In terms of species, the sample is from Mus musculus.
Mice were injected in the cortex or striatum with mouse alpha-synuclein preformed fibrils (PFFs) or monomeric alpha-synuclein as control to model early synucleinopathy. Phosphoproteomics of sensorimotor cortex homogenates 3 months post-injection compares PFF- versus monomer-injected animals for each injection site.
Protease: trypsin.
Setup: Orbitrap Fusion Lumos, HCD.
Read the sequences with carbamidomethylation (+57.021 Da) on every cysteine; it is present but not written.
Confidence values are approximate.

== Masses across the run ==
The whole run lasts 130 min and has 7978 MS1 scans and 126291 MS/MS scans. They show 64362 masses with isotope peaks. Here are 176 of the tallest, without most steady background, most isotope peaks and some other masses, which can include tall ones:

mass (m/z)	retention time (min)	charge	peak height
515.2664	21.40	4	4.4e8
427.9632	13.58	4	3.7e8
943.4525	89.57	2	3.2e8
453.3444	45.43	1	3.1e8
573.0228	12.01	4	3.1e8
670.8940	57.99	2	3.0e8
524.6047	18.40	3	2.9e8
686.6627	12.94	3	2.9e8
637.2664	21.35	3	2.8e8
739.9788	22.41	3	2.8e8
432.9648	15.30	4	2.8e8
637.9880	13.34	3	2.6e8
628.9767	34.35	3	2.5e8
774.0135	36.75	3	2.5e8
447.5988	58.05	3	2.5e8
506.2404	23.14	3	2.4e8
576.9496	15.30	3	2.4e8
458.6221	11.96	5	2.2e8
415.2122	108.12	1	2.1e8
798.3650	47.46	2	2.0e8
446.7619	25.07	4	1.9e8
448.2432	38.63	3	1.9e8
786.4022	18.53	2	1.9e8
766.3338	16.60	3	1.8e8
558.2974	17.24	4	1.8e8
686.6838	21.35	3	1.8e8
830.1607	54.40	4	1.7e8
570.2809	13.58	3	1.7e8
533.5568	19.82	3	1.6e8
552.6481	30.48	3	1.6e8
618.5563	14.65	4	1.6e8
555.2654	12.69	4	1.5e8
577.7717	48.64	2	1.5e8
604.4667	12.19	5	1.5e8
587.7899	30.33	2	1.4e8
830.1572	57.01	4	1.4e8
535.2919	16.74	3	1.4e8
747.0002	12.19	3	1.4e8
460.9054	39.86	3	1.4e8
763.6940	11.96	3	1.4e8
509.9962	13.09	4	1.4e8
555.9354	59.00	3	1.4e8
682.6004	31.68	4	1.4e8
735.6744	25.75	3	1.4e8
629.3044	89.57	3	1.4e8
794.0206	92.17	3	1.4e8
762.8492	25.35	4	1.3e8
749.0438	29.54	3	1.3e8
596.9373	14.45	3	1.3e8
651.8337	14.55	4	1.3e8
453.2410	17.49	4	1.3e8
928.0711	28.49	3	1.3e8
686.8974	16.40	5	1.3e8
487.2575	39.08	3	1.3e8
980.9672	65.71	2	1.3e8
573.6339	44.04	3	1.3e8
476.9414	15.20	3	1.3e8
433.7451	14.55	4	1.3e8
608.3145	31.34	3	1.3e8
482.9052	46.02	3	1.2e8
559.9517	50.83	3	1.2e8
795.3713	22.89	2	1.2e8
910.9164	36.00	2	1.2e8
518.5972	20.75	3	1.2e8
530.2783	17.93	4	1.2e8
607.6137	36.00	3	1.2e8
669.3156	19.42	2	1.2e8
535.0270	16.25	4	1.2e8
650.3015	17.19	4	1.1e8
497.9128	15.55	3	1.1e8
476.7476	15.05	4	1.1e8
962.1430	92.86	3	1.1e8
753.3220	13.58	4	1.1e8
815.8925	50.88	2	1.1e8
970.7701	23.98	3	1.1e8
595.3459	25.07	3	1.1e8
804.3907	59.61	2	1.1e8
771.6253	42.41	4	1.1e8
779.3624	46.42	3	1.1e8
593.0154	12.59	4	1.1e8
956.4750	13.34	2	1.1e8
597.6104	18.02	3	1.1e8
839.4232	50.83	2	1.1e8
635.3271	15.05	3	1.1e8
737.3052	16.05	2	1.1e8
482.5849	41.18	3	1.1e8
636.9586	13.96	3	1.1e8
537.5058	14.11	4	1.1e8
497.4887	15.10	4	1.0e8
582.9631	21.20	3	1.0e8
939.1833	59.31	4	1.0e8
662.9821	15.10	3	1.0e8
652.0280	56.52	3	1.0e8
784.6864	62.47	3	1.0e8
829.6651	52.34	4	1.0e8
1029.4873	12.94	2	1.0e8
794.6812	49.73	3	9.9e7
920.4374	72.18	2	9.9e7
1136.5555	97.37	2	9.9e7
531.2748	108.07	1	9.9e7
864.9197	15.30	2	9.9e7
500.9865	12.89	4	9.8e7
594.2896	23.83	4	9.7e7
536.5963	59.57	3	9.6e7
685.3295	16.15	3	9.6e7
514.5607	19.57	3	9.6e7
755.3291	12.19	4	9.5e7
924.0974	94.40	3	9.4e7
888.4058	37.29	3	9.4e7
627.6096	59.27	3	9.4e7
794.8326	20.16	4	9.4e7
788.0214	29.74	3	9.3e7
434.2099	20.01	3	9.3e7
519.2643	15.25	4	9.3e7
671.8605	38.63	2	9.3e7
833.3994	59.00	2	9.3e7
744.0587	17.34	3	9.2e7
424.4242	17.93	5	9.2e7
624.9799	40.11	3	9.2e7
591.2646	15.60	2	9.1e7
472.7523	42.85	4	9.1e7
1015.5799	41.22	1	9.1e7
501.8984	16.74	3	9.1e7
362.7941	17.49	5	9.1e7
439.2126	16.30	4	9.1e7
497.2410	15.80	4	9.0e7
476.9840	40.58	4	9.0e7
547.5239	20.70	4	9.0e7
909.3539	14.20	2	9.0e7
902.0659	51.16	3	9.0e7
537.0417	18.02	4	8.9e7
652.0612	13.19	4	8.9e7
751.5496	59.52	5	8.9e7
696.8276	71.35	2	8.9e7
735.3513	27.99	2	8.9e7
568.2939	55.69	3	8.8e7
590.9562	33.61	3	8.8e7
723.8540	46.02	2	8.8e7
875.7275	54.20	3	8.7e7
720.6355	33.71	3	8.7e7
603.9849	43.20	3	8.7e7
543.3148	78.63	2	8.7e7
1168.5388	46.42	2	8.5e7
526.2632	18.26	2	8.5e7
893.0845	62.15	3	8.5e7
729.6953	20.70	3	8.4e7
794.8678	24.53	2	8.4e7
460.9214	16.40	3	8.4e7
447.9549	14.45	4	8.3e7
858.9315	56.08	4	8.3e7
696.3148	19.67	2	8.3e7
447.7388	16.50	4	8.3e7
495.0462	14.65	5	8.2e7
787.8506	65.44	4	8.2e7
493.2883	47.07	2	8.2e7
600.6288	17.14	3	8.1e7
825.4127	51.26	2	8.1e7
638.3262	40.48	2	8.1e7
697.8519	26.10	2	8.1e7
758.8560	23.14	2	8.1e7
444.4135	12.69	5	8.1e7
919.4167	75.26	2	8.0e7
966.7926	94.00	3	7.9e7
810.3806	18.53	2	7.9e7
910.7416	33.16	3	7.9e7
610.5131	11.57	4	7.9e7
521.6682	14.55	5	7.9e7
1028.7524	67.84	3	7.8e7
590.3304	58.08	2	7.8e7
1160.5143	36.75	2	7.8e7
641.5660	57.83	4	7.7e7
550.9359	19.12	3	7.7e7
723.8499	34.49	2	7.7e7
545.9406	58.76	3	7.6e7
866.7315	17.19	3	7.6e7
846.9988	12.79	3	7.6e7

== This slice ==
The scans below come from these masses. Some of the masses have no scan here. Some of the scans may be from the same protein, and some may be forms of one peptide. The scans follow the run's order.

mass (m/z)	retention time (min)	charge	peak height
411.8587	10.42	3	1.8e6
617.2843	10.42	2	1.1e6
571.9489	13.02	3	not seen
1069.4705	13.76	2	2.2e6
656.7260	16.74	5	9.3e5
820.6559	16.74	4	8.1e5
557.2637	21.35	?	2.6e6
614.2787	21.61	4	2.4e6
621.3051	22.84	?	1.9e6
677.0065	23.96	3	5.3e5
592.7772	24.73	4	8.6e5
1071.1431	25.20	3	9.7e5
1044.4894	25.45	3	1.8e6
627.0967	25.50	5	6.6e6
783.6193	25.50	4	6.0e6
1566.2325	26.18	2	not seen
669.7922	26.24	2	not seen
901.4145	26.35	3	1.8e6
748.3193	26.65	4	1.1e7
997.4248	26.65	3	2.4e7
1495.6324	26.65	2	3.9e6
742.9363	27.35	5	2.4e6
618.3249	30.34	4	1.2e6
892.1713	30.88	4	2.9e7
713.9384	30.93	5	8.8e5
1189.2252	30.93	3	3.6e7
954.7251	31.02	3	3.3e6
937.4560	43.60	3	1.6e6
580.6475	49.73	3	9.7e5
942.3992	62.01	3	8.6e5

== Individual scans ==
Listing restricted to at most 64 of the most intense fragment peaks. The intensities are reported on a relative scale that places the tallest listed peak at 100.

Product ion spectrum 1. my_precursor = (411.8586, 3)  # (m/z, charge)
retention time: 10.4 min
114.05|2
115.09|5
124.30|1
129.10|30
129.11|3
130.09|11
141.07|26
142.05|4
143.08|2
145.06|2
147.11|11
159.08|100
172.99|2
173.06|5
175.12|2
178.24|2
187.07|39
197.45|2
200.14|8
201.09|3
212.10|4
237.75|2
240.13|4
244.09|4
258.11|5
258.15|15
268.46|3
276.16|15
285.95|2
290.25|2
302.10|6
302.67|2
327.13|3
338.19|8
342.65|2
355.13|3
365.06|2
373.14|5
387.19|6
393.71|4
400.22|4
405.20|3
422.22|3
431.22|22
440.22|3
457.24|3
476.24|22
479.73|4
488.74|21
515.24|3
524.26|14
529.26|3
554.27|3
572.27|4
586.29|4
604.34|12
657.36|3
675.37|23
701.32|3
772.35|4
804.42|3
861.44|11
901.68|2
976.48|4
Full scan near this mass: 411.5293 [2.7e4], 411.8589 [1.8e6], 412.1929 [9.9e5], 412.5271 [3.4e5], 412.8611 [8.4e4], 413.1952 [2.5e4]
Sequence: DAADGEAKAEEK [99%]
From: Brain acid soluble protein 1 (Basp1, Q91XV3)
Fragment ions:
- int(AA-CO), 115.09
- y(1)-H2O, 129.10
- y(1)-NH3, 130.09
- int(AA), 143.08
- int(DG-CO), 145.06
- y(1), 147.11
- a(2), 159.08
- int(DG), 173.06
- b(2), 187.07
- int(AK), 200.14
- int(EA), 201.09
- int(ADG), 244.09
- b(3), 258.11
- y(2)-H2O, 258.15
- y(2), 276.16
- int(DGE), 302.10
- y(5)^2, 302.67
- y(6)^2, 338.19
- b(4)-H2O, 355.13
- b(4), 373.14
- y(3)-H2O, 387.19
- y(7)-H2O^2, 393.71
- int(EAKA), 400.22
- y(3), 405.20
- y(8)-H2O^2, 422.22
- y(8)^2, 431.22
- y(4), 476.24
- y(9)-H2O^2, 479.73
- y(9)^2, 488.74
- y(10)^2, 524.26
- y(5), 604.34
- y(6)-H2O, 657.36
- y(6), 675.37
- y(7), 804.42
- y(8), 861.44

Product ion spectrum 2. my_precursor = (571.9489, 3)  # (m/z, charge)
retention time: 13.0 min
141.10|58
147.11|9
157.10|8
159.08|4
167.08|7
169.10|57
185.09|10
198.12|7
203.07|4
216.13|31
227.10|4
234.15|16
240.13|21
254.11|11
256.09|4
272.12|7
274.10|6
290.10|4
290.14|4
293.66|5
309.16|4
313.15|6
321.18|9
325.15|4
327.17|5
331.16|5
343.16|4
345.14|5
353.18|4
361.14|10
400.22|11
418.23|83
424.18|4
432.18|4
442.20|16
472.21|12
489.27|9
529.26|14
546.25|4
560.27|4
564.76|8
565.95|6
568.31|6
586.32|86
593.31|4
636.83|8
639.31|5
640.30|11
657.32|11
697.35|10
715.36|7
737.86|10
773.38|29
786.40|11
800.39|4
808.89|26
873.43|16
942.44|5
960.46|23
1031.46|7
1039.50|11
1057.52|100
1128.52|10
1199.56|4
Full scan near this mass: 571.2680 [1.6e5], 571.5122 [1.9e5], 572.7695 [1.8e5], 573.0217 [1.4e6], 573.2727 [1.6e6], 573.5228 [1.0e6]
Sequence: PAASDSKPSSAEPAPSSK [99%]
From: Brain acid soluble protein 1 (Basp1, Q91XV3)
Fragment ions:
- a(2), 141.10
- y(1), 147.11
- int(PS-CO), 157.10
- int(AS), 159.08
- int(PS-H2O), 167.08
- b(2), 169.10
- int(PS), 185.09
- int(SD), 203.07
- y(2)-H2O, 216.13
- int(EP), 227.10
- y(2), 234.15
- b(3), 240.13
- int(PSS-H2O), 254.11
- int(ASD-H2O), 256.09
- int(PSS), 272.12
- int(ASD), 274.10
- int(SDS), 290.10
- y(6)^2, 293.66
- b(4)-H2O, 309.16
- int(DSK-H2O), 313.15
- y(3), 321.18
- b(4), 327.17
- int(DSK), 331.16
- int(PSSA), 343.16
- int(AASD), 345.14
- int(PAPS), 353.18
- int(ASDS), 361.14
- y(4)-H2O, 400.22
- y(4), 418.23
- b(5)-H2O, 424.18
- b(5), 442.20
- int(PSSAE), 472.21
- y(5), 489.27
- y(11)^2, 529.26
- b(12)^2, 564.76
- precursor-H2O^3, 565.95
- y(6)-H2O, 568.31
- y(6), 586.32
- y(12)^2, 593.31
- y(13)^2, 636.83
- b(7)-H2O, 639.31
- b(7)-NH3, 640.30
- b(7), 657.32
- y(7)-H2O, 697.35
- y(7), 715.36
- y(15)^2, 737.86
- y(16)^2, 773.38
- y(8), 786.40
- y(17)-NH3^2, 800.39
- y(17)^2, 808.89
- y(9), 873.43
- y(10), 960.46
- y(11)-H2O, 1039.50
- y(11), 1057.52
- b(12), 1128.52

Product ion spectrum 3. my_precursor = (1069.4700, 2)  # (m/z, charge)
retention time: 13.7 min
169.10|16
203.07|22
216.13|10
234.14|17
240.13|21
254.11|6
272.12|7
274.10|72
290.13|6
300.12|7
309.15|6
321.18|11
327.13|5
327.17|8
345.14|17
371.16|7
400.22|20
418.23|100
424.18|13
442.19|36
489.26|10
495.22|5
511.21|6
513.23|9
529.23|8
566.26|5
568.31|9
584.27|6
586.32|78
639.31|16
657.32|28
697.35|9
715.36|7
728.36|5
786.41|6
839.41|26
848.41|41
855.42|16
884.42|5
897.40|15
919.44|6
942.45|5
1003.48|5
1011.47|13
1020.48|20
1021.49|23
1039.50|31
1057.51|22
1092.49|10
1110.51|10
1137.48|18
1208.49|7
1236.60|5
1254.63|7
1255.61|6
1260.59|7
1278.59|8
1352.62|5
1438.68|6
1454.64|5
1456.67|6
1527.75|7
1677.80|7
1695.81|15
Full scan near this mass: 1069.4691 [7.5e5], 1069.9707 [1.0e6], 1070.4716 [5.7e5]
Compared with scan 2, the neutral mass is about 424.10 Da heavier. The peaks in common include scan 2's y(2), y(3), y(4), y(5), y(6) and y(7).
Sequence: SDAAPAASDSKPSS[Phospho]AEPAPSSK [60%]; else SDAAPAASDSKPS[Phospho]SAEPAPSSK [30%]; else SDAAPAASDS[Phospho]KPSSAEPAPSSK [5%]
These differ only in where the modification sits.
From: Brain acid soluble protein 1 (Basp1, Q91XV3)
Fragment ions, taking the likeliest candidate:
- int(AP), 169.10
- b(2), 203.07
- y(2)-H2O, 216.13
- y(2), 234.14
- int(AAP), 240.13
- int(PSS-H2O), 254.11
- int(PSS), 272.12
- b(3), 274.10
- y(3), 321.18
- b(4)-H2O, 327.13
- int(PAAS), 327.17
- b(4), 345.14
- y(4)-H2O, 400.22
- y(4), 418.23
- b(5)-H2O, 424.18
- b(5), 442.19
- y(5), 489.26
- b(6)-H2O, 495.22
- b(6), 513.23
- int(PAASDS), 529.23
- b(7)-H2O, 566.26
- y(6)-H2O, 568.31
- b(7), 584.27
- y(6), 586.32
- y(7)-H2O, 697.35
- y(7), 715.36
- y(18)-H3PO4^2, 848.41
- y(9)-H3PO4, 855.42
- y(18)^2, 897.40
- y(20)-H3PO4^2, 919.44
- y(10)-H3PO4, 942.45
- precursor-H3PO4^2, 1020.48
- y(11)-H3PO4, 1039.50
- y(11), 1137.48
- y(13)-H3PO4, 1254.63
- y(13), 1352.62
- b(16)-H3PO4, 1454.64
- y(18)-H3PO4, 1695.81

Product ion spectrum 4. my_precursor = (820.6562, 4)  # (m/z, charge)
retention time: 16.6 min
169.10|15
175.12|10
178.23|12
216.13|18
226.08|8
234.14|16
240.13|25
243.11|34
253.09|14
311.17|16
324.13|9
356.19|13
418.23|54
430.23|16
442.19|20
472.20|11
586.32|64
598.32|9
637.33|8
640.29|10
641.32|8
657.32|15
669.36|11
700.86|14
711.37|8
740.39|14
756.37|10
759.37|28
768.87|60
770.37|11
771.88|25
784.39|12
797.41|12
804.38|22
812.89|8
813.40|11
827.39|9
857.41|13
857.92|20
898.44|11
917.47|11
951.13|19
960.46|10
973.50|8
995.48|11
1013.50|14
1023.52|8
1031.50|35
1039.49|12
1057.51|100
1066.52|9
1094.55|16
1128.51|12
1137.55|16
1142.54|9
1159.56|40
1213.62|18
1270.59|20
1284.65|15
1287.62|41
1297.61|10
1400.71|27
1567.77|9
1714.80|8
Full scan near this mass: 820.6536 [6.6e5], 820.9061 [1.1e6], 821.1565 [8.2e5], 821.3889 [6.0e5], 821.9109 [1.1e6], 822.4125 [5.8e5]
Compared with scan 2, this peptide measures about 1565.77 Da heavier. Shared peaks include that scan's y(2), y(4), y(6), y(10) and y(11).
Sequence: KTEAPAAAGPEAKSDAAPAASDSKPSSAEPAPSSK [90%]
From: Brain acid soluble protein 1 (Basp1, Q91XV3)
Fragment ions:
- y(2)-H2O, 216.13
- y(2), 234.14
- int(APA), 240.13
- int(APAA), 311.17
- y(4), 418.23
- b(4), 430.23
- int(PAASD), 442.19
- int(PSSAE), 472.20
- y(6), 586.32
- b(6), 598.32
- b(7), 669.36
- b(8), 740.39
- b(9), 797.41
- y(18)^2, 857.41
- y(18)^2 13C, 857.92
- y(10), 960.46
- b(22)-H2O^2, 995.48
- b(11), 1023.52
- y(11)-H2O, 1039.49
- y(11), 1057.51
- b(12), 1094.55
- y(27)^2, 1270.59
- y(28)-NH3^2, 1297.61

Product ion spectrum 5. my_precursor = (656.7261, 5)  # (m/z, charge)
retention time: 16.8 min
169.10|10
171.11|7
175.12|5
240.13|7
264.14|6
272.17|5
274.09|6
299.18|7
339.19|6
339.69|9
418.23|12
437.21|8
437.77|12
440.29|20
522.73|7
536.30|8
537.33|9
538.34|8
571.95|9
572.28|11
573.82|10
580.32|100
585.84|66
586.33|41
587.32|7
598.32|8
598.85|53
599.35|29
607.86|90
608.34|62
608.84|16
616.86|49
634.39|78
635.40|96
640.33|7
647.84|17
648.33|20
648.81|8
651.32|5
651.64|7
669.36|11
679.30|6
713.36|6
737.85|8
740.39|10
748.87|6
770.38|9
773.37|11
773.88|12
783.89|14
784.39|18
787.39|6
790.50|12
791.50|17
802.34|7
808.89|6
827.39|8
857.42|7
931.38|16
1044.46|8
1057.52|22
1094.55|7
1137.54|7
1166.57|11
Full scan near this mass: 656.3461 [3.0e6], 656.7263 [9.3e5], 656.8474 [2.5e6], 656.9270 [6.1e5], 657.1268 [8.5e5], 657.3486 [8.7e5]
Same neutral mass as scan 4, at another charge and at about the same time. The peaks in common include that scan's b(6), b(7), b(8), b(12), y(4), y(11) and y(18)^2.
Sequence: KTEAPAAAGPEAKSDAAPAASDSKPSSAEPAPSSK [90%]
From: Brain acid soluble protein 1 (Basp1, Q91XV3)
Fragment ions:
- y(4), 418.23
- y(18)^3, 571.95
- y(18)^3 13C, 572.28
- b(6), 598.32
- b(7), 669.36
- y(15)^2, 737.85
- b(8), 740.39
- y(16)^2, 773.37
- y(16)^2 13C, 773.88
- b(17)^2, 783.89
- b(17)^2 13C, 784.39
- y(17)^2, 808.89
- y(18)^2, 857.42
- y(11), 1057.52
- b(12), 1094.55

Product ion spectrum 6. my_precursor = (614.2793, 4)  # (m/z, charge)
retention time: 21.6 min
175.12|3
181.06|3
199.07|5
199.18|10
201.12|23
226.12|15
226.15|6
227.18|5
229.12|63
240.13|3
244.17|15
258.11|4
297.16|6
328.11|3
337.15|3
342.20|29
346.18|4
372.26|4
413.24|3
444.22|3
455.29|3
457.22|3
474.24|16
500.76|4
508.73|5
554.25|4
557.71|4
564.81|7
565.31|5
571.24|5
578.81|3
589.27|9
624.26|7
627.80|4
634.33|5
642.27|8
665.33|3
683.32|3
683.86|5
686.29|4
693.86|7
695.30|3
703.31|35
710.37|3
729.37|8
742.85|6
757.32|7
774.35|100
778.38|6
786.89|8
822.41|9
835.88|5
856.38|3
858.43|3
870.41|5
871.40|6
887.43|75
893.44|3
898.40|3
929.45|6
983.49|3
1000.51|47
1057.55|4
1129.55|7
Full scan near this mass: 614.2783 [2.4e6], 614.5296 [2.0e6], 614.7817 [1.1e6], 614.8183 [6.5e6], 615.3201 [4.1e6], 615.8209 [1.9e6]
Sequence: ESEPQAAADATEVKES[Phospho]TEEKPK [65%]; else ESEPQAAADATEVKEST[Phospho]EEKPK [30%]
These differ only in where the modification sits.
From: Brain acid soluble protein 1 (Basp1, Q91XV3)
Fragment ions, taking the likeliest candidate:
- b(2)-H2O, 199.07
- y(2)-H2O, 226.15
- y(2), 244.17
- b(3)-H2O, 328.11
- y(3), 372.26
- b(5), 571.24
- b(6)-H2O, 624.26
- y(10)^2, 627.80
- b(6), 642.27
- y(11)-H2O^2, 683.32
- y(12)-H3PO4^2, 693.86
- b(7)-H2O, 695.30
- y(13)-H3PO4^2, 729.37
- y(12)^2, 742.85
- y(14)-H3PO4^2, 786.89
- y(15)-H3PO4^2, 822.41
- y(14)^2, 835.88
- y(15)^2, 871.40
- y(17)-H3PO4^2, 893.44
- y(7), 898.40
- y(8)-H3PO4, 929.45
- y(9)-H3PO4, 1057.55

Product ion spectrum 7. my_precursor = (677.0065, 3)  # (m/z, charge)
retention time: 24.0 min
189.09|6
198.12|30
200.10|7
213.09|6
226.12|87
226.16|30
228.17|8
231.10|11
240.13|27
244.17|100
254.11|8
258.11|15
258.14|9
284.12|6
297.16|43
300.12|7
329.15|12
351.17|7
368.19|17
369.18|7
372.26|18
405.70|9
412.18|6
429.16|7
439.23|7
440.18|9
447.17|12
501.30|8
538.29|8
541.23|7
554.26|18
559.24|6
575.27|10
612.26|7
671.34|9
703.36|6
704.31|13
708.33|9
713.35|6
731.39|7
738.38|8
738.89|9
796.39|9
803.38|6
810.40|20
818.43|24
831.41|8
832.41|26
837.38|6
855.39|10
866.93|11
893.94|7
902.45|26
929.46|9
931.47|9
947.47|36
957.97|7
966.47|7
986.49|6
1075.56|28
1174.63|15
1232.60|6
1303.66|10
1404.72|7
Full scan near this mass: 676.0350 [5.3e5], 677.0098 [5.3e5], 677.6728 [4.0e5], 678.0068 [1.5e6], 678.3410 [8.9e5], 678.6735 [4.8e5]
Sequence: PQAAADATEVKESTEEKPK [99%]
From: Brain acid soluble protein 1 (Basp1, Q91XV3)
Fragment ions:
- int(ST), 189.09
- a(2), 198.12
- int(QA), 200.10
- int(TE-H2O), 213.09
- b(2), 226.12
- y(2)-H2O, 226.16
- int(VK), 228.17
- int(TE), 231.10
- int(KE-H2O), 240.13
- y(2), 244.17
- int(AAD), 258.11
- int(KE), 258.14
- b(3), 297.16
- int(AAAD), 329.15
- b(4)-NH3, 351.17
- b(4), 368.19
- y(3), 372.26
- b(5), 439.23
- int(ESTE), 447.17
- y(4), 501.30
- y(9)^2, 538.29
- b(6), 554.26
- precursor-NH3^3, 671.34
- b(8)-H2O, 708.33
- y(6), 731.39
- y(13)^2, 738.38
- y(13)^2 13C, 738.89
- y(7), 818.43
- y(15)^2, 831.41
- b(9)-H2O, 837.38
- b(9), 855.39
- y(16)^2, 866.93
- y(17)-NH3^2, 893.94
- y(17)^2, 902.45
- y(8)-H2O, 929.46
- y(8), 947.47
- y(18)-NH3^2, 957.97
- y(9), 1075.56
- y(10), 1174.63
- y(12), 1404.72

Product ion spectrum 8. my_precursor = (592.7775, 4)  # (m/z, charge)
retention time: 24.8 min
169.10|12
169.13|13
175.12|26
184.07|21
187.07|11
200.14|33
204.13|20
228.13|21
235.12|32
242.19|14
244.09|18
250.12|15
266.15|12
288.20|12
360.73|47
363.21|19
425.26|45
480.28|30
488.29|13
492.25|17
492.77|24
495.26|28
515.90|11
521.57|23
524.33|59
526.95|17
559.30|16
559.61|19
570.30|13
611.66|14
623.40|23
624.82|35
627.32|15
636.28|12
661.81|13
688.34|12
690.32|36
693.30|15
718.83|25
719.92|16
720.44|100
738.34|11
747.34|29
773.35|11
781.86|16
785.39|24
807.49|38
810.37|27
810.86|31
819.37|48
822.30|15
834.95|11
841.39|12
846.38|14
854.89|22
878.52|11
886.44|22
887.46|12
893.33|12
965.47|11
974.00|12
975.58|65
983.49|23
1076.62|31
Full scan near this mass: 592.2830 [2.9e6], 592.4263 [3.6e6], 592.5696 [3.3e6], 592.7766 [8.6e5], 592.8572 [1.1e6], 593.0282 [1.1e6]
Sequence: NLAPHHAS[Phospho]PDPPAPTSASDLHR [90%]
From: Nuclear receptor corepressor 2 (Ncor2, Q9WU42)
Fragment ions:
- y(1), 175.12
- a(2), 200.14
- b(2), 228.13
- y(3), 425.26
- y(9)^2, 492.25
- y(12)^2, 624.82
- y(5), 627.32
- b(13)^2, 693.30
- y(7), 785.39
- y(8), 886.44
- y(9)-H2O, 965.47
- y(9), 983.49

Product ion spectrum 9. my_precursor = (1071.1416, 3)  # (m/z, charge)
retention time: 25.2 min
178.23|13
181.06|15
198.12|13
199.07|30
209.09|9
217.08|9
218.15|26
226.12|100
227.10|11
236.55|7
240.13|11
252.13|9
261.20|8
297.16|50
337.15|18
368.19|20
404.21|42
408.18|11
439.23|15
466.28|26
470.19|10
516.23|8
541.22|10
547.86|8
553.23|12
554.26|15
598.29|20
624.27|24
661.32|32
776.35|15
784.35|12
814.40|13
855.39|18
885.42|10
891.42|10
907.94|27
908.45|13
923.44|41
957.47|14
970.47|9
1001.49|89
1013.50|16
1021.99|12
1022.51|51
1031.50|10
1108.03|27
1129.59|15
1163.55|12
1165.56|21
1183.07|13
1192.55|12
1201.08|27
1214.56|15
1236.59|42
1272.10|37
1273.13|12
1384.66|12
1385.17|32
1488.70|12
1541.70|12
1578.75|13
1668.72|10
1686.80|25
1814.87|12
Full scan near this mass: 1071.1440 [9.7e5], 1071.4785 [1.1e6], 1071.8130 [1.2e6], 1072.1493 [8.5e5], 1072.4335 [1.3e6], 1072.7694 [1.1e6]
Sequence: ESEPQAAADATEVKES[Phospho]TEEKPKDAADGEAK [75%]; else ESEPQAAADATEVKEST[Phospho]EEKPKDAADGEAK [20%]
These differ only in where the modification sits.
From: Brain acid soluble protein 1 (Basp1, Q91XV3)
Fragment ions, taking the likeliest candidate:
- int(PQ-CO), 198.12
- b(2)-H2O, 199.07
- int(EP-H2O), 209.09
- b(2), 217.08
- y(2), 218.15
- int(PQ), 226.12
- int(EP), 227.10
- int(PQA), 297.16
- int(PQAA), 368.19
- y(4), 404.21
- int(PQAAA), 439.23
- b(5)-H2O, 553.23
- int(PQAAAD), 554.26
- int(PKDAAD), 598.29
- b(6)-H2O, 624.27
- y(7), 661.32
- y(8), 776.35
- b(8), 784.35
- y(17)-H3PO4^2, 907.94
- y(18)-H3PO4^2, 957.47
- y(10), 1001.49
- y(19)-H3PO4^2, 1021.99
- y(21)-H3PO4^2, 1108.03
- y(11), 1129.59
- y(22)-H3PO4^2, 1165.56
- y(23)-H3PO4^2, 1201.08
- y(24)-H3PO4^2, 1236.59
- y(25)-H3PO4^2, 1272.10
- y(27)-H3PO4^2, 1384.66
- y(27)-H3PO4^2 13C, 1385.17
- y(14), 1488.70
- y(29)^2, 1541.70
- y(16)-H3PO4, 1686.80
- y(17)-H3PO4, 1814.87

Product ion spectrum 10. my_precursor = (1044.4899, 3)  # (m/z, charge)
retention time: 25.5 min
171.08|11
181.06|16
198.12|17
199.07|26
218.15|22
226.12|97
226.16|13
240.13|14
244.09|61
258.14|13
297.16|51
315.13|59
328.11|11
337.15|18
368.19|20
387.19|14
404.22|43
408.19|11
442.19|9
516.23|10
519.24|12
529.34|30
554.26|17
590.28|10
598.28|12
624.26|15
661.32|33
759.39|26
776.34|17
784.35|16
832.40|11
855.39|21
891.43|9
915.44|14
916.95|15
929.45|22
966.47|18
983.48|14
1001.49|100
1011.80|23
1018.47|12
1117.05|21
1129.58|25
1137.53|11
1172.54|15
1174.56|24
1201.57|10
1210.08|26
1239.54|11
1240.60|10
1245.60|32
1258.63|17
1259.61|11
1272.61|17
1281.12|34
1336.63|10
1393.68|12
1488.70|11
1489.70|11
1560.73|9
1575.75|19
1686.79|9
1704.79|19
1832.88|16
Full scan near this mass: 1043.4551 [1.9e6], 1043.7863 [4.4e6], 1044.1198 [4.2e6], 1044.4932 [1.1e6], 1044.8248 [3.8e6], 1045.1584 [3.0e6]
Sequence: ESEPQAAADATEVKESTEEKPKDAADGEAK [99%]
From: Brain acid soluble protein 1 (Basp1, Q91XV3)
Fragment ions:
- int(PQ-CO), 198.12
- b(2)-H2O, 199.07
- y(2), 218.15
- int(PQ), 226.12
- int(KP), 226.16
- int(KE-H2O), 240.13
- int(ADG), 244.09
- int(KE), 258.14
- int(PQA), 297.16
- int(AADG), 315.13
- b(3)-H2O, 328.11
- int(PQAA), 368.19
- y(4)-NH3, 387.19
- y(4), 404.22
- int(SEPQ), 442.19
- y(5), 519.24
- int(PQAAAD), 554.26
- y(6), 590.28
- int(PKDAAD), 598.28
- b(6)-H2O, 624.26
- y(7), 661.32
- y(8), 776.34
- b(8), 784.35
- y(17)^2, 916.95
- y(27)^3, 929.45
- y(18)^2, 966.47
- y(10)-H2O, 983.48
- y(10), 1001.49
- y(21)^2, 1117.05
- y(11), 1129.58
- y(22)^2, 1174.56
- y(23)-NH3^2, 1201.57
- y(23)^2, 1210.08
- y(24)^2, 1245.60
- y(12), 1258.63
- y(25)-NH3^2, 1272.61
- y(25)^2, 1281.12
- y(26)-NH3^2, 1336.63
- y(27)^2, 1393.68
- y(14), 1488.70
- y(14) 13C, 1489.70
- y(15), 1575.75
- y(16)-H2O, 1686.79
- y(16), 1704.79
- y(17), 1832.88

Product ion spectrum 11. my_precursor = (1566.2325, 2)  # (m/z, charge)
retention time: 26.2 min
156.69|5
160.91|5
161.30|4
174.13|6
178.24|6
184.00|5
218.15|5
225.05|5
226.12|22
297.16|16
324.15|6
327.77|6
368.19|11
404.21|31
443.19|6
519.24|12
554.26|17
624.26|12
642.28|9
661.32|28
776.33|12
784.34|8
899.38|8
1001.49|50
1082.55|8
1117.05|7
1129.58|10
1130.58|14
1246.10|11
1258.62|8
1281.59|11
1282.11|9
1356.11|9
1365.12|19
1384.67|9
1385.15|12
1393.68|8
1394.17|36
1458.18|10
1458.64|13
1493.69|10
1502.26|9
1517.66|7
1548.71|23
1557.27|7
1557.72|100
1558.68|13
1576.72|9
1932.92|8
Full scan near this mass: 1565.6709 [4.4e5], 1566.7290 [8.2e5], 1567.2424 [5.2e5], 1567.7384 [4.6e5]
The same neutral mass as scan 10, in a different charge state. The peaks in common include scan 10's y(5), y(7), y(8), y(10), y(11), y(12), y(21)^2 and y(27)^2.
Sequence: ESEPQAAADATEVKESTEEKPKDAADGEAK [90%]
From: Brain acid soluble protein 1 (Basp1, Q91XV3)
Fragment ions:
- y(2), 218.15
- int(PQ), 226.12
- int(PQA), 297.16
- int(PQAA), 368.19
- y(4), 404.21
- b(4), 443.19
- y(5), 519.24
- int(PQAAAD), 554.26
- b(6)-H2O, 624.26
- b(6), 642.28
- y(7), 661.32
- y(8), 776.33
- b(8), 784.34
- b(9), 899.38
- y(10), 1001.49
- y(21)^2, 1117.05
- y(11), 1129.58
- y(12), 1258.62
- b(26)-NH3^2, 1356.11
- y(27)-H2O^2, 1384.67
- y(27)-NH3^2, 1385.15
- y(27)^2, 1393.68
- y(28)^2, 1458.18
- precursor-NH3^2, 1557.72

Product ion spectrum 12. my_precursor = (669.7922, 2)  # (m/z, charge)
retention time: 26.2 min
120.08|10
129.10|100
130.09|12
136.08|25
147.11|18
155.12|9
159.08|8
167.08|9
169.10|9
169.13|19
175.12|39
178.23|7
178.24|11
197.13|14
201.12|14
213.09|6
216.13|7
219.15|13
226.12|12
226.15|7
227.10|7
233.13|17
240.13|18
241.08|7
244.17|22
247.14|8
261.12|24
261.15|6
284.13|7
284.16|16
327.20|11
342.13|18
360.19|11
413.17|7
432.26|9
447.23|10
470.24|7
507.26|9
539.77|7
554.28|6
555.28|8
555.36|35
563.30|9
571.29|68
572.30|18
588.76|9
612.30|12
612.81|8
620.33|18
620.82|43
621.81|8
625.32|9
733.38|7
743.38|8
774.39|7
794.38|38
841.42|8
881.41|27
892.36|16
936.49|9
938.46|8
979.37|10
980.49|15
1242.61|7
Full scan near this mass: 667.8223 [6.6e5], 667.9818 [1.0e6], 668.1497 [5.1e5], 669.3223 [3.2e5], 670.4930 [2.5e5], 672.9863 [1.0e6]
Sequence: YPVSPGS[Phospho]PPSDR [85%]
From: RIKEN cDNA 2900026A02 gene (2900026A02Rik, A0A1B0GR85)
Fragment ions:
- Imm-Y, 136.08
- y(1), 175.12
- a(2), 233.13
- b(2), 261.12
- int(PVS), 284.16
- b(3), 360.19
- b(4), 447.23
- y(5), 571.29
- y(8)-H3PO4, 794.38
- y(9)-H3PO4, 881.41
- y(8), 892.36
- y(9), 979.37
- y(10)-H3PO4, 980.49

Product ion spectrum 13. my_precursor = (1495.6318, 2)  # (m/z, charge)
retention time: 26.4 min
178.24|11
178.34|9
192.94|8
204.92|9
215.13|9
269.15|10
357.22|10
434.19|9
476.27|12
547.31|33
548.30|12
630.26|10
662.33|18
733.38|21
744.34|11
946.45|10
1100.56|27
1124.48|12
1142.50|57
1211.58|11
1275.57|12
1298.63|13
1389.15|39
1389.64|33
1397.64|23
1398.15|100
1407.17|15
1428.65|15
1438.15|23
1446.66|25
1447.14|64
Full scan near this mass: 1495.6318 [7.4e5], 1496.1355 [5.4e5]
Sequence: KAEGAGTEEEGT[Phospho]PKES[Phospho]EPQAAADATEVK [85%]; else KAEGAGT[Phospho]EEEGTPKES[Phospho]EPQAAADATEVK [5%]
These differ only in where the modification sits.
From: Brain acid soluble protein 1 (Basp1, Q91XV3)
Fragment ions, taking the likeliest candidate:
- y(3)-H2O, 357.22
- y(4), 476.27
- y(5), 547.31
- y(6), 662.33
- y(7), 733.38
- y(11), 1100.56
- b(12)-H3PO4, 1142.50
- y(12)-H2O, 1211.58
- y(13)-H3PO4, 1298.63
- precursor-H3PO4^2, 1446.66

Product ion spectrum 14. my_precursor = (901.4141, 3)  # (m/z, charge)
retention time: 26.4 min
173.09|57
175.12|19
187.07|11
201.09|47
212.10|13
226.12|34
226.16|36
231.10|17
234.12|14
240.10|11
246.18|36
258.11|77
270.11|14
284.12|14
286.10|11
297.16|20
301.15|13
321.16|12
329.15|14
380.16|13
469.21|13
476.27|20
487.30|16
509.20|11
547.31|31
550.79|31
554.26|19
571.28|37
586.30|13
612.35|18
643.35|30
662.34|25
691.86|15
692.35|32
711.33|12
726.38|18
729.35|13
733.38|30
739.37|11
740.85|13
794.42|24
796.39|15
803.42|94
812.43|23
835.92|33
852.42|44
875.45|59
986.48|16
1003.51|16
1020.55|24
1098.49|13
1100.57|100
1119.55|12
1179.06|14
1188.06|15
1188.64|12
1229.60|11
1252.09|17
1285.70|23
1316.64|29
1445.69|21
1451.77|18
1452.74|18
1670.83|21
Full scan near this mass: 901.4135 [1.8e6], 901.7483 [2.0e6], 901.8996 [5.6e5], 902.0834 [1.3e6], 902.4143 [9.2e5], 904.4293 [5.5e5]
Compared with scan 13, this peptide measures about 288.03 Da lighter. Recurring here: that scan's y(4), y(5), y(6), y(7) and y(11).
Sequence: AEGAGTEEEGTPKESEPQAAADATEVK [99%]
From: Brain acid soluble protein 1 (Basp1, Q91XV3)
Fragment ions:
- a(2), 173.09
- int(EG), 187.07
- b(2), 201.09
- int(PQ), 226.12
- int(PK), 226.16
- int(TE), 231.10
- b(3)-H2O, 240.10
- y(2), 246.18
- b(3), 258.11
- int(PQA), 297.16
- a(4), 301.15
- b(4), 329.15
- b(6)-H2O, 469.21
- y(4), 476.27
- y(5), 547.31
- y(11)^2, 550.79
- int(PQAAAD), 554.26
- int(PKESE), 571.28
- y(6), 662.34
- y(7), 733.38
- y(16)^2, 835.92
- y(9), 875.45
- y(10)-NH3, 986.48
- y(10), 1003.51
- y(11), 1100.57
- y(23)-NH3^2, 1179.06
- y(12), 1229.60
- y(13), 1316.64
- y(14), 1445.69
- y(16), 1670.83

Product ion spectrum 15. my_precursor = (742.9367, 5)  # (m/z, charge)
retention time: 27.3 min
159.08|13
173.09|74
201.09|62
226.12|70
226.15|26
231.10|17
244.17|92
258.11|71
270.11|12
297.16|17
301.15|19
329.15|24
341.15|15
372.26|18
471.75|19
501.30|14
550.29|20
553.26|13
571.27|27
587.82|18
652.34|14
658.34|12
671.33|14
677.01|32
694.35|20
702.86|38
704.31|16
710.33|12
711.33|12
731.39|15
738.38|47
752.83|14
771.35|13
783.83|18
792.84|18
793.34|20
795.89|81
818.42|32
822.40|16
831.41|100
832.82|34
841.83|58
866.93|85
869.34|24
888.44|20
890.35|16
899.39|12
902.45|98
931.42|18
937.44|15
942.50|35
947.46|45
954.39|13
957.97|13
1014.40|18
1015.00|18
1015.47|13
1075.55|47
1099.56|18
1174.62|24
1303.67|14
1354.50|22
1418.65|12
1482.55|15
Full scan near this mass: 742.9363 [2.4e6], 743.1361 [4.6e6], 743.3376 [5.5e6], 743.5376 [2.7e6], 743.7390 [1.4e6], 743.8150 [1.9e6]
Against scan 14, this peptide measures about 1008.43 Da heavier. The peaks in common include that scan's b(2), b(3) and b(4).
Sequence: AEGAGTEEEGT[Phospho]PKESEPQAAADATEVKESTEEKPK [70%]; else AEGAGT[Phospho]EEEGTPKESEPQAAADATEVKESTEEKPK [20%]; else AEGAGTEEEGTPKES[Phospho]EPQAAADATEVKESTEEKPK [10%]
These differ only in where the modification sits.
From: Brain acid soluble protein 1 (Basp1, Q91XV3)
Fragment ions, taking the likeliest candidate:
- int(GT), 159.08
- a(2), 173.09
- b(2), 201.09
- int(PQ), 226.12
- y(2)-H2O, 226.15
- int(TE), 231.10
- y(2), 244.17
- b(3), 258.11
- int(PQA), 297.16
- a(4), 301.15
- b(4), 329.15
- y(3), 372.26
- y(4), 501.30
- int(PKESE), 571.27
- y(10)^2, 587.82
- y(11)^2, 652.34
- y(19)^3, 677.01
- y(12)-NH3^2, 694.35
- y(12)^2, 702.86
- y(6), 731.39
- y(13)^2, 738.38
- b(16)-H3PO4^2, 792.84
- b(16)-H3PO4^2 13C, 793.34
- y(14)^2, 795.89
- y(7), 818.42
- y(15)-H2O^2, 822.40
- y(15)^2, 831.41
- b(16)-H2O^2, 832.82
- b(16)^2, 841.83
- y(16)^2, 866.93
- b(17)^2, 890.35
- y(17)^2, 902.45
- y(8), 947.46
- b(18)^2, 954.39
- y(18)-NH3^2, 957.97
- b(11)-H3PO4, 1014.40
- y(19)^2, 1015.00
- y(9), 1075.55
- y(10), 1174.62
- y(11), 1303.67

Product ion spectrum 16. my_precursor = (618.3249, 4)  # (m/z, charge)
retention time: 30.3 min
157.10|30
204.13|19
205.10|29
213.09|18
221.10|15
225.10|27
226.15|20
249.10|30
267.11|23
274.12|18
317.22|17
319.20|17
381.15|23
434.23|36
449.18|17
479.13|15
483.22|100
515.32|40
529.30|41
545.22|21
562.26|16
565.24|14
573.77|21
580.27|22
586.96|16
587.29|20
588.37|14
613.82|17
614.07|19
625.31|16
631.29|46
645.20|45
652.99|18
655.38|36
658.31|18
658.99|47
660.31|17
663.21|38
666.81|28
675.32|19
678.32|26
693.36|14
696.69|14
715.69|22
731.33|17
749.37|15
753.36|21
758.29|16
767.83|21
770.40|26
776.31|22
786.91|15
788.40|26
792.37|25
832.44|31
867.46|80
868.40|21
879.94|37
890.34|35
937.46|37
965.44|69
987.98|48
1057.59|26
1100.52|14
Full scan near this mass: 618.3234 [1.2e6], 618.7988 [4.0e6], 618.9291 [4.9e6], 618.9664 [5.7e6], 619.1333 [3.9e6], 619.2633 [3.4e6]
Sequence: EHAELLQQSHSHKDEILQTVK [90%]
From: E3 ubiquitin-protein ligase LRSAM1 (Lrsam1, Q80ZI6)
Fragment ions:
- b(2)-H2O, 249.10
- b(2), 267.11
- b(4)-H2O, 449.18
- b(5)-H2O, 562.26
- b(5), 580.27
- b(10)^2, 587.29
- y(5), 588.37
- precursor-H2O^4, 613.82
- precursor-NH3^4, 614.07
- b(6), 693.36

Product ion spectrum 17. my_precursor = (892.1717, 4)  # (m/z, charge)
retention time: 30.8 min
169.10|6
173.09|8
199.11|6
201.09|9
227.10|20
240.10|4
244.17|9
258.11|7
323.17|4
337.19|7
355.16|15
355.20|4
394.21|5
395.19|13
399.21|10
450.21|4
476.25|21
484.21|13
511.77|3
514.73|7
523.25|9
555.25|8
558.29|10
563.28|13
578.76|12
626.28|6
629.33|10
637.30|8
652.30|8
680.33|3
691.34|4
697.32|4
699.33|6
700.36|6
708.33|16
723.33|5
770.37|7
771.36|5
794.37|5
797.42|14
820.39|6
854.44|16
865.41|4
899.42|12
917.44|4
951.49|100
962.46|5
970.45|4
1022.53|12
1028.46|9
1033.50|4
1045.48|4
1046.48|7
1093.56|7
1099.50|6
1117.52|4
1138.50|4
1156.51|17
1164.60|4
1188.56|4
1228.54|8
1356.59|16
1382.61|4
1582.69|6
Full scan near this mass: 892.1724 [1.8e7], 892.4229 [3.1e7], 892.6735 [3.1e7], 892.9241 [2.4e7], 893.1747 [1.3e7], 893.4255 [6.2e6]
Sequence: AEPEKSEGAAEEQPEPAPAPEQEAAAPGPAAGGEAPK [99%]
From: Brain acid soluble protein 1 (Basp1, Q91XV3)
Fragment ions:
- int(PA), 169.10
- a(2), 173.09
- int(EP-CO), 199.11
- b(2), 201.09
- int(EP), 227.10
- int(EQ-H2O), 240.10
- y(2), 244.17
- int(EQ), 258.11
- int(APGP), 323.17
- int(PAPA), 337.19
- int(EQP), 355.16
- int(PEK), 355.20
- int(PGPAA), 394.21
- int(PEPA), 395.19
- y(9)^2, 399.21
- b(9)^2, 450.21
- y(11)^2, 476.25
- int(EEQP), 484.21
- y(12)^2, 511.77
- int(PAPEQ), 523.25
- int(PEQEA), 555.25
- y(6), 558.29
- int(PEPAPA), 563.28
- int(PEQEAA), 626.28
- y(7), 629.33
- int(PAPEQE), 652.30
- y(8), 700.36
- y(9), 797.42
- y(10), 854.44
- b(9), 899.42
- y(11), 951.49
- b(10), 970.45
- y(12), 1022.53
- y(13), 1093.56
- b(11), 1099.50
- y(14), 1164.60
- b(12), 1228.54
- b(13), 1356.59
- b(15), 1582.69

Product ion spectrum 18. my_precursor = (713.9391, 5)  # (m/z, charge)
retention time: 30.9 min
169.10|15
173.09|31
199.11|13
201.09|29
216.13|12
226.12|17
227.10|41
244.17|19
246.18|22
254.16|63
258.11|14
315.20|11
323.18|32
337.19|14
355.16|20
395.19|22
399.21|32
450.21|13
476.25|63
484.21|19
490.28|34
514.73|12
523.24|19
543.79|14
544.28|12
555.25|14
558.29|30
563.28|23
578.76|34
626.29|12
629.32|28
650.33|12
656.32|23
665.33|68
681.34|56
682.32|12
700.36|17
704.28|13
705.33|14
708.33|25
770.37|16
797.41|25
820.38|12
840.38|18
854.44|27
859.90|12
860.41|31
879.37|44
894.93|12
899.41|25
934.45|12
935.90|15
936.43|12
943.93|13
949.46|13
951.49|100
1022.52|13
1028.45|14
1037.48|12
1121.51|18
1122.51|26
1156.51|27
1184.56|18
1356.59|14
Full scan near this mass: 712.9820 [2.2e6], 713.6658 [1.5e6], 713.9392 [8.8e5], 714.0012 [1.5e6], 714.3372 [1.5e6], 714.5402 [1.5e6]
Same neutral mass as scan 17, in a different charge state and at about the same time. Recurring here: that scan's y(7), y(8), y(9), y(9)^2, y(10), y(11), y(11)^2 and y(12).
Sequence: AEPEKSEGAAEEQPEPAPAPEQEAAAPGPAAGGEAPK [85%]
From: Brain acid soluble protein 1 (Basp1, Q91XV3)
Fragment ions:
- a(2), 173.09
- b(2), 201.09
- int(APG), 226.12
- y(2), 244.17
- int(EGA), 258.11
- y(3), 315.20
- int(PAPA), 337.19
- int(EQP), 355.16
- int(PEPA), 395.19
- y(9)^2, 399.21
- b(9)^2, 450.21
- y(11)^2, 476.25
- int(EEQP), 484.21
- y(6), 558.29
- int(PEPAPA), 563.28
- y(7), 629.32
- y(8), 700.36
- y(9), 797.41
- b(16)^2, 840.38
- y(10), 854.44
- b(9), 899.41
- y(11)-NH3, 934.45
- y(11), 951.49
- y(12), 1022.52
- y(35)^3, 1122.51
- b(13), 1356.59

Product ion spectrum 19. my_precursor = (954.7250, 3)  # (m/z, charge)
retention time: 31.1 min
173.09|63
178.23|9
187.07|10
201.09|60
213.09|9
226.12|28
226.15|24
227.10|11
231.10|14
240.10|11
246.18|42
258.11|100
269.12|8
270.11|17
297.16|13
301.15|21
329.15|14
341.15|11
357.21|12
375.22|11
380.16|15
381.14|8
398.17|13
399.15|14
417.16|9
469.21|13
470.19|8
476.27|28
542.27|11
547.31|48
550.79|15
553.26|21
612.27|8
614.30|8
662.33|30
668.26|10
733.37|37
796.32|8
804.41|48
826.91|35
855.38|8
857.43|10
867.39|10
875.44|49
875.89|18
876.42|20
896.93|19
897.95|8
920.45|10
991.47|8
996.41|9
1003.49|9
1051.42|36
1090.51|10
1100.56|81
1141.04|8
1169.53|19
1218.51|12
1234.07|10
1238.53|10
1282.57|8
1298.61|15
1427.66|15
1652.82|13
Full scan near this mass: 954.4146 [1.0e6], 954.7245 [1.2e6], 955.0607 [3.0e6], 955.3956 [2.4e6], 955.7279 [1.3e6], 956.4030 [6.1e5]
Compared with scan 13, the neutral mass is about 128.10 Da lighter. The peaks in common include scan 13's y(4), y(5), y(6), y(7) and y(11).
Sequence: AEGAGT[Phospho]EEEGTPKES[Phospho]EPQAAADATEVK [55%]; else AEGAGTEEEGT[Phospho]PKES[Phospho]EPQAAADATEVK [45%]
These differ only in where the modification sits.
From: Brain acid soluble protein 1 (Basp1, Q91XV3)
Fragment ions, taking the likeliest candidate:
- a(2), 173.09
- int(EG), 187.07
- b(2), 201.09
- int(TE-H2O), 213.09
- int(PQ), 226.12
- int(PK), 226.15
- int(EP), 227.10
- int(TE), 231.10
- b(3)-H2O, 240.10
- y(2), 246.18
- b(3), 258.11
- int(PQA), 297.16
- a(4), 301.15
- b(4), 329.15
- y(3)-H2O, 357.21
- y(3), 375.22
- int(EEGT), 417.16
- b(6)-H3PO4, 469.21
- y(4), 476.27
- y(11)-NH3^2, 542.27
- y(5), 547.31
- y(11)^2, 550.79
- y(6), 662.33
- y(7), 733.37
- y(8), 804.41
- y(16)-H3PO4^2, 826.91
- y(9)-H2O, 857.43
- y(16)-NH3^2, 867.39
- y(9), 875.44
- y(16)^2, 875.89
- y(11), 1100.56
- y(13)-H3PO4, 1298.61
- y(14)-H3PO4, 1427.66
- y(16)-H3PO4, 1652.82

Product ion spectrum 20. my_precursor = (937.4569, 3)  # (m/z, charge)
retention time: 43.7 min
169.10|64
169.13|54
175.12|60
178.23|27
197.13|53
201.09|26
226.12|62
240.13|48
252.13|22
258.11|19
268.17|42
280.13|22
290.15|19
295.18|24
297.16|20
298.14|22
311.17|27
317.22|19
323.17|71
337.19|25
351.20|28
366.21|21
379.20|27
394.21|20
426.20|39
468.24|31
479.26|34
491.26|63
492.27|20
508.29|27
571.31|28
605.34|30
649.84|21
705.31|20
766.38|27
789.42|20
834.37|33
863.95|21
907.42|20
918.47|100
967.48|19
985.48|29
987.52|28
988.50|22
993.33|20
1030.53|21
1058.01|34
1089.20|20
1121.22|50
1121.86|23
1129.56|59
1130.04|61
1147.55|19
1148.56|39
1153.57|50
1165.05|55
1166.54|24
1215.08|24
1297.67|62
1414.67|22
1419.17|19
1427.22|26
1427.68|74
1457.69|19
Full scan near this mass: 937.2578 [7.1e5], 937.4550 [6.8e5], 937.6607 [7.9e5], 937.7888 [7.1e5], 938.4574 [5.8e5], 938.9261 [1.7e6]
Sequence: APAPAAPAAAEPQAEAPAAAASSEQS[Phospho]VAVK via the M+1 peak [45%]; else APAPAAPAAAEPQAEAPAAAASS[Phospho]EQSVAVK via the M+1 peak [25%]; else APAPAAPAAAEPQAEAPAAAAS[Phospho]SEQSVAVK via the M+1 peak [20%]
These differ only in where the modification sits.
From: Brain acid soluble protein 1 (Basp1, Q91XV3)
Fragment ions, taking the likeliest candidate:
- b(2), 169.10
- b(3), 240.13
- y(3), 317.22
- b(4), 337.19
- b(6), 479.26
- b(10), 789.42
- b(11), 918.47
- y(10)-H3PO4, 987.52
- y(14)-H3PO4, 1297.67
- b(16), 1414.67

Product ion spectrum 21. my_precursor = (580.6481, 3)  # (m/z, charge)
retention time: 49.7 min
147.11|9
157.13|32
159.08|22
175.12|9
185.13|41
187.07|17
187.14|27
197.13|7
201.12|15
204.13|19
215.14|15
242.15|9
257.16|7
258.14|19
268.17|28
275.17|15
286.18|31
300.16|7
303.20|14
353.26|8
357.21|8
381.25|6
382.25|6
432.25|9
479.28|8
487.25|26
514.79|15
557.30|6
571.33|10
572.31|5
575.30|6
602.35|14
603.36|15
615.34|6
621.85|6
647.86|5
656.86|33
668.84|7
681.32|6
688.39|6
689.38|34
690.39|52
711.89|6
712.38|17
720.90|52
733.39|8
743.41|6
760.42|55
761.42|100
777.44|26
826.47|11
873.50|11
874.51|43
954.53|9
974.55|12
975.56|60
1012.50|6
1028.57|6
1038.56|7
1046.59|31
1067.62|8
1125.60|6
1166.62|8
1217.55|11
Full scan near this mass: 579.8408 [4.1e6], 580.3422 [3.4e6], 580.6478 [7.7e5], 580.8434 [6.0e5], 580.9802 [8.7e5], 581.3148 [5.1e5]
Sequence: DALQAVREELKPDQK [99%]
From: Signal recognition particle subunit SRP68 (Srp68, Q8BMA6)
Fragment ions:
- y(1), 147.11
- a(2), 159.08
- b(2), 187.07
- y(2)-H2O, 257.16
- y(2)-NH3, 258.14
- y(2), 275.17
- b(3), 300.16
- y(4), 487.25
- y(5), 615.34
- y(11)-H2O^2, 647.86
- y(11)^2, 656.86
- y(12)-H2O^2, 711.89
- y(12)-NH3^2, 712.38
- y(12)^2, 720.90
- b(13)^2, 733.39
- y(13)^2, 777.44
- b(9), 1012.50
- b(10), 1125.60
Likely co-fragmented peptide: IATLASGLEVGK, 2+, precursor 579.84. Ions: b(2) 185.13, y(2) 204.13, b(3) 286.18, y(3) 303.20, y(4) 432.25, y(6) 602.35, y(7) 689.38, y(8) 760.42, y(9) 873.50, y(10) 974.55

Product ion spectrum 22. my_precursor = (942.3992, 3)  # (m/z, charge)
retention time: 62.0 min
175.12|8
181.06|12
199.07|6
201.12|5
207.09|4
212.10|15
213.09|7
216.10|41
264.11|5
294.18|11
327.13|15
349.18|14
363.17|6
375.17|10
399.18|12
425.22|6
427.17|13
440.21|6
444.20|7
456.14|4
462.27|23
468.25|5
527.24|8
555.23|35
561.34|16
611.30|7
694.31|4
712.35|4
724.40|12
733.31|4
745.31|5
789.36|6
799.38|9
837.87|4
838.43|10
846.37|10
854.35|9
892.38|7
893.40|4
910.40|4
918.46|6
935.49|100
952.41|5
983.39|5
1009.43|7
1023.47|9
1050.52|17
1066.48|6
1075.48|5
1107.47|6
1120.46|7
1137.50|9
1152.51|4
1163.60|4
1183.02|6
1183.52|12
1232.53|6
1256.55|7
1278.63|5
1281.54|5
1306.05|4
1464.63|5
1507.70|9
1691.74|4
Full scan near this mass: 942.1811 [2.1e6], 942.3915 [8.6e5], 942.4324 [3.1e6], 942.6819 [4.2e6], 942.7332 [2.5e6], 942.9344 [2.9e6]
Sequence: SQFSESESRS[Phospho]PLEEESHSTWMFK [55%]; else SQFSES[Phospho]ESRSPLEEESHSTWMFK [15%]; else SQFS[Phospho]ESESRSPLEEESHSTWMFK [15%]; else SQFSESES[Phospho]RSPLEEESHSTWMFK [15%]
These differ only in where the modification sits.
From: RIKEN cDNA 2900026A02 gene (2900026A02Rik, A0A1B0GR85)
Fragment ions, taking the likeliest candidate:
- b(2)-NH3, 199.07
- b(2), 216.10
- y(2), 294.18
- b(3), 363.17
- y(3), 425.22
- y(4), 611.30
- y(5), 712.35
- y(6), 799.38
- y(8), 1023.47
- b(10)-H3PO4, 1107.47
- y(9), 1152.51
- y(20)-H3PO4^2, 1183.02
- y(20)-H3PO4^2 13C, 1183.52
- y(21)-H3PO4^2, 1256.55

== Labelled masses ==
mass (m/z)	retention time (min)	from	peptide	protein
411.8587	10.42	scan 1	DAADGEAKAEEK	Basp1
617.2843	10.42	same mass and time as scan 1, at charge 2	DAADGEAKAEEK	Basp1
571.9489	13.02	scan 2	PAASDSKPSSAEPAPSSK	Basp1
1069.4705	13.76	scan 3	SDAAPAASDSKPSS[Phospho]AEPAPSSK (site uncertain)	Basp1
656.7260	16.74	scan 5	KTEAPAAAGPEAKSDAAPAASDSKPSSAEPAPSSK	Basp1
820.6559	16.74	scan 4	KTEAPAAAGPEAKSDAAPAASDSKPSSAEPAPSSK	Basp1
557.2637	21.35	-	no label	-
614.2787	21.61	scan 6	ESEPQAAADATEVKES[Phospho]TEEKPK (site uncertain)	Basp1
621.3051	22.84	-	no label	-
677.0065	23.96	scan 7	PQAAADATEVKESTEEKPK	Basp1
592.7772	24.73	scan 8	NLAPHHAS[Phospho]PDPPAPTSASDLHR	Ncor2
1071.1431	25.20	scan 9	ESEPQAAADATEVKES[Phospho]TEEKPKDAADGEAK (site uncertain)	Basp1
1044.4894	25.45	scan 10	ESEPQAAADATEVKESTEEKPKDAADGEAK	Basp1
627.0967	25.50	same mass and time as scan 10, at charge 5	ESEPQAAADATEVKESTEEKPKDAADGEAK	Basp1
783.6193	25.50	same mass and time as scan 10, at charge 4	ESEPQAAADATEVKESTEEKPKDAADGEAK	Basp1
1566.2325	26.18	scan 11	ESEPQAAADATEVKESTEEKPKDAADGEAK	Basp1
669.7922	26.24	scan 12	YPVSPGS[Phospho]PPSDR	RIKEN cDNA 2900026A02 gene (A0A1B0GR85)
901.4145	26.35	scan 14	AEGAGTEEEGTPKESEPQAAADATEVK	Basp1
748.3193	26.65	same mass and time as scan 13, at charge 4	KAEGAGTEEEGT[Phospho]PKES[Phospho]EPQAAADATEVK (site uncertain)	Basp1
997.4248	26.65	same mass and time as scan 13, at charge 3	KAEGAGTEEEGT[Phospho]PKES[Phospho]EPQAAADATEVK (site uncertain)	Basp1
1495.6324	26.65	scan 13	KAEGAGTEEEGT[Phospho]PKES[Phospho]EPQAAADATEVK (site uncertain)	Basp1
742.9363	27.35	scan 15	AEGAGTEEEGT[Phospho]PKESEPQAAADATEVKESTEEKPK (site uncertain)	Basp1
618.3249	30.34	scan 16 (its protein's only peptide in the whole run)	EHAELLQQSHSHKDEILQTVK	Lrsam1 (rests on one peptide)
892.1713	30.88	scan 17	AEPEKSEGAAEEQPEPAPAPEQEAAAPGPAAGGEAPK	Basp1
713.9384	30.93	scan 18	AEPEKSEGAAEEQPEPAPAPEQEAAAPGPAAGGEAPK	Basp1
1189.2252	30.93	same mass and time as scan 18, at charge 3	AEPEKSEGAAEEQPEPAPAPEQEAAAPGPAAGGEAPK	Basp1
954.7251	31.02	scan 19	AEGAGT[Phospho]EEEGTPKES[Phospho]EPQAAADATEVK (site uncertain)	Basp1
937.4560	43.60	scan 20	APAPAAPAAAEPQAEAPAAAASSEQS[Phospho]VAVK via the M+1 peak (site uncertain)	Basp1
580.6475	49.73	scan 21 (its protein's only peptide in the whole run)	DALQAVREELKPDQK	Srp68 (rests on one peptide)
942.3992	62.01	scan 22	SQFSESESRS[Phospho]PLEEESHSTWMFK (site uncertain)	RIKEN cDNA 2900026A02 gene (A0A1B0GR85)

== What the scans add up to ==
- Scans 1, 2, 3, 4, 5, 6, 7, 9, 10, 11, 13, 14, 15, 17, 18, 19 and 20: 12 peptides of Brain acid soluble protein 1 (Basp1, Q91XV3). These scans cover residues 25-72, 87-123, 147-181 and 196-225 of its 226 residues.
- Scans 12 and 22: 2 peptides of RIKEN cDNA 2900026A02 gene (2900026A02Rik, A0A1B0GR85). These scans cover residues 1325-1336 and 1629-1651 of its 1767 residues.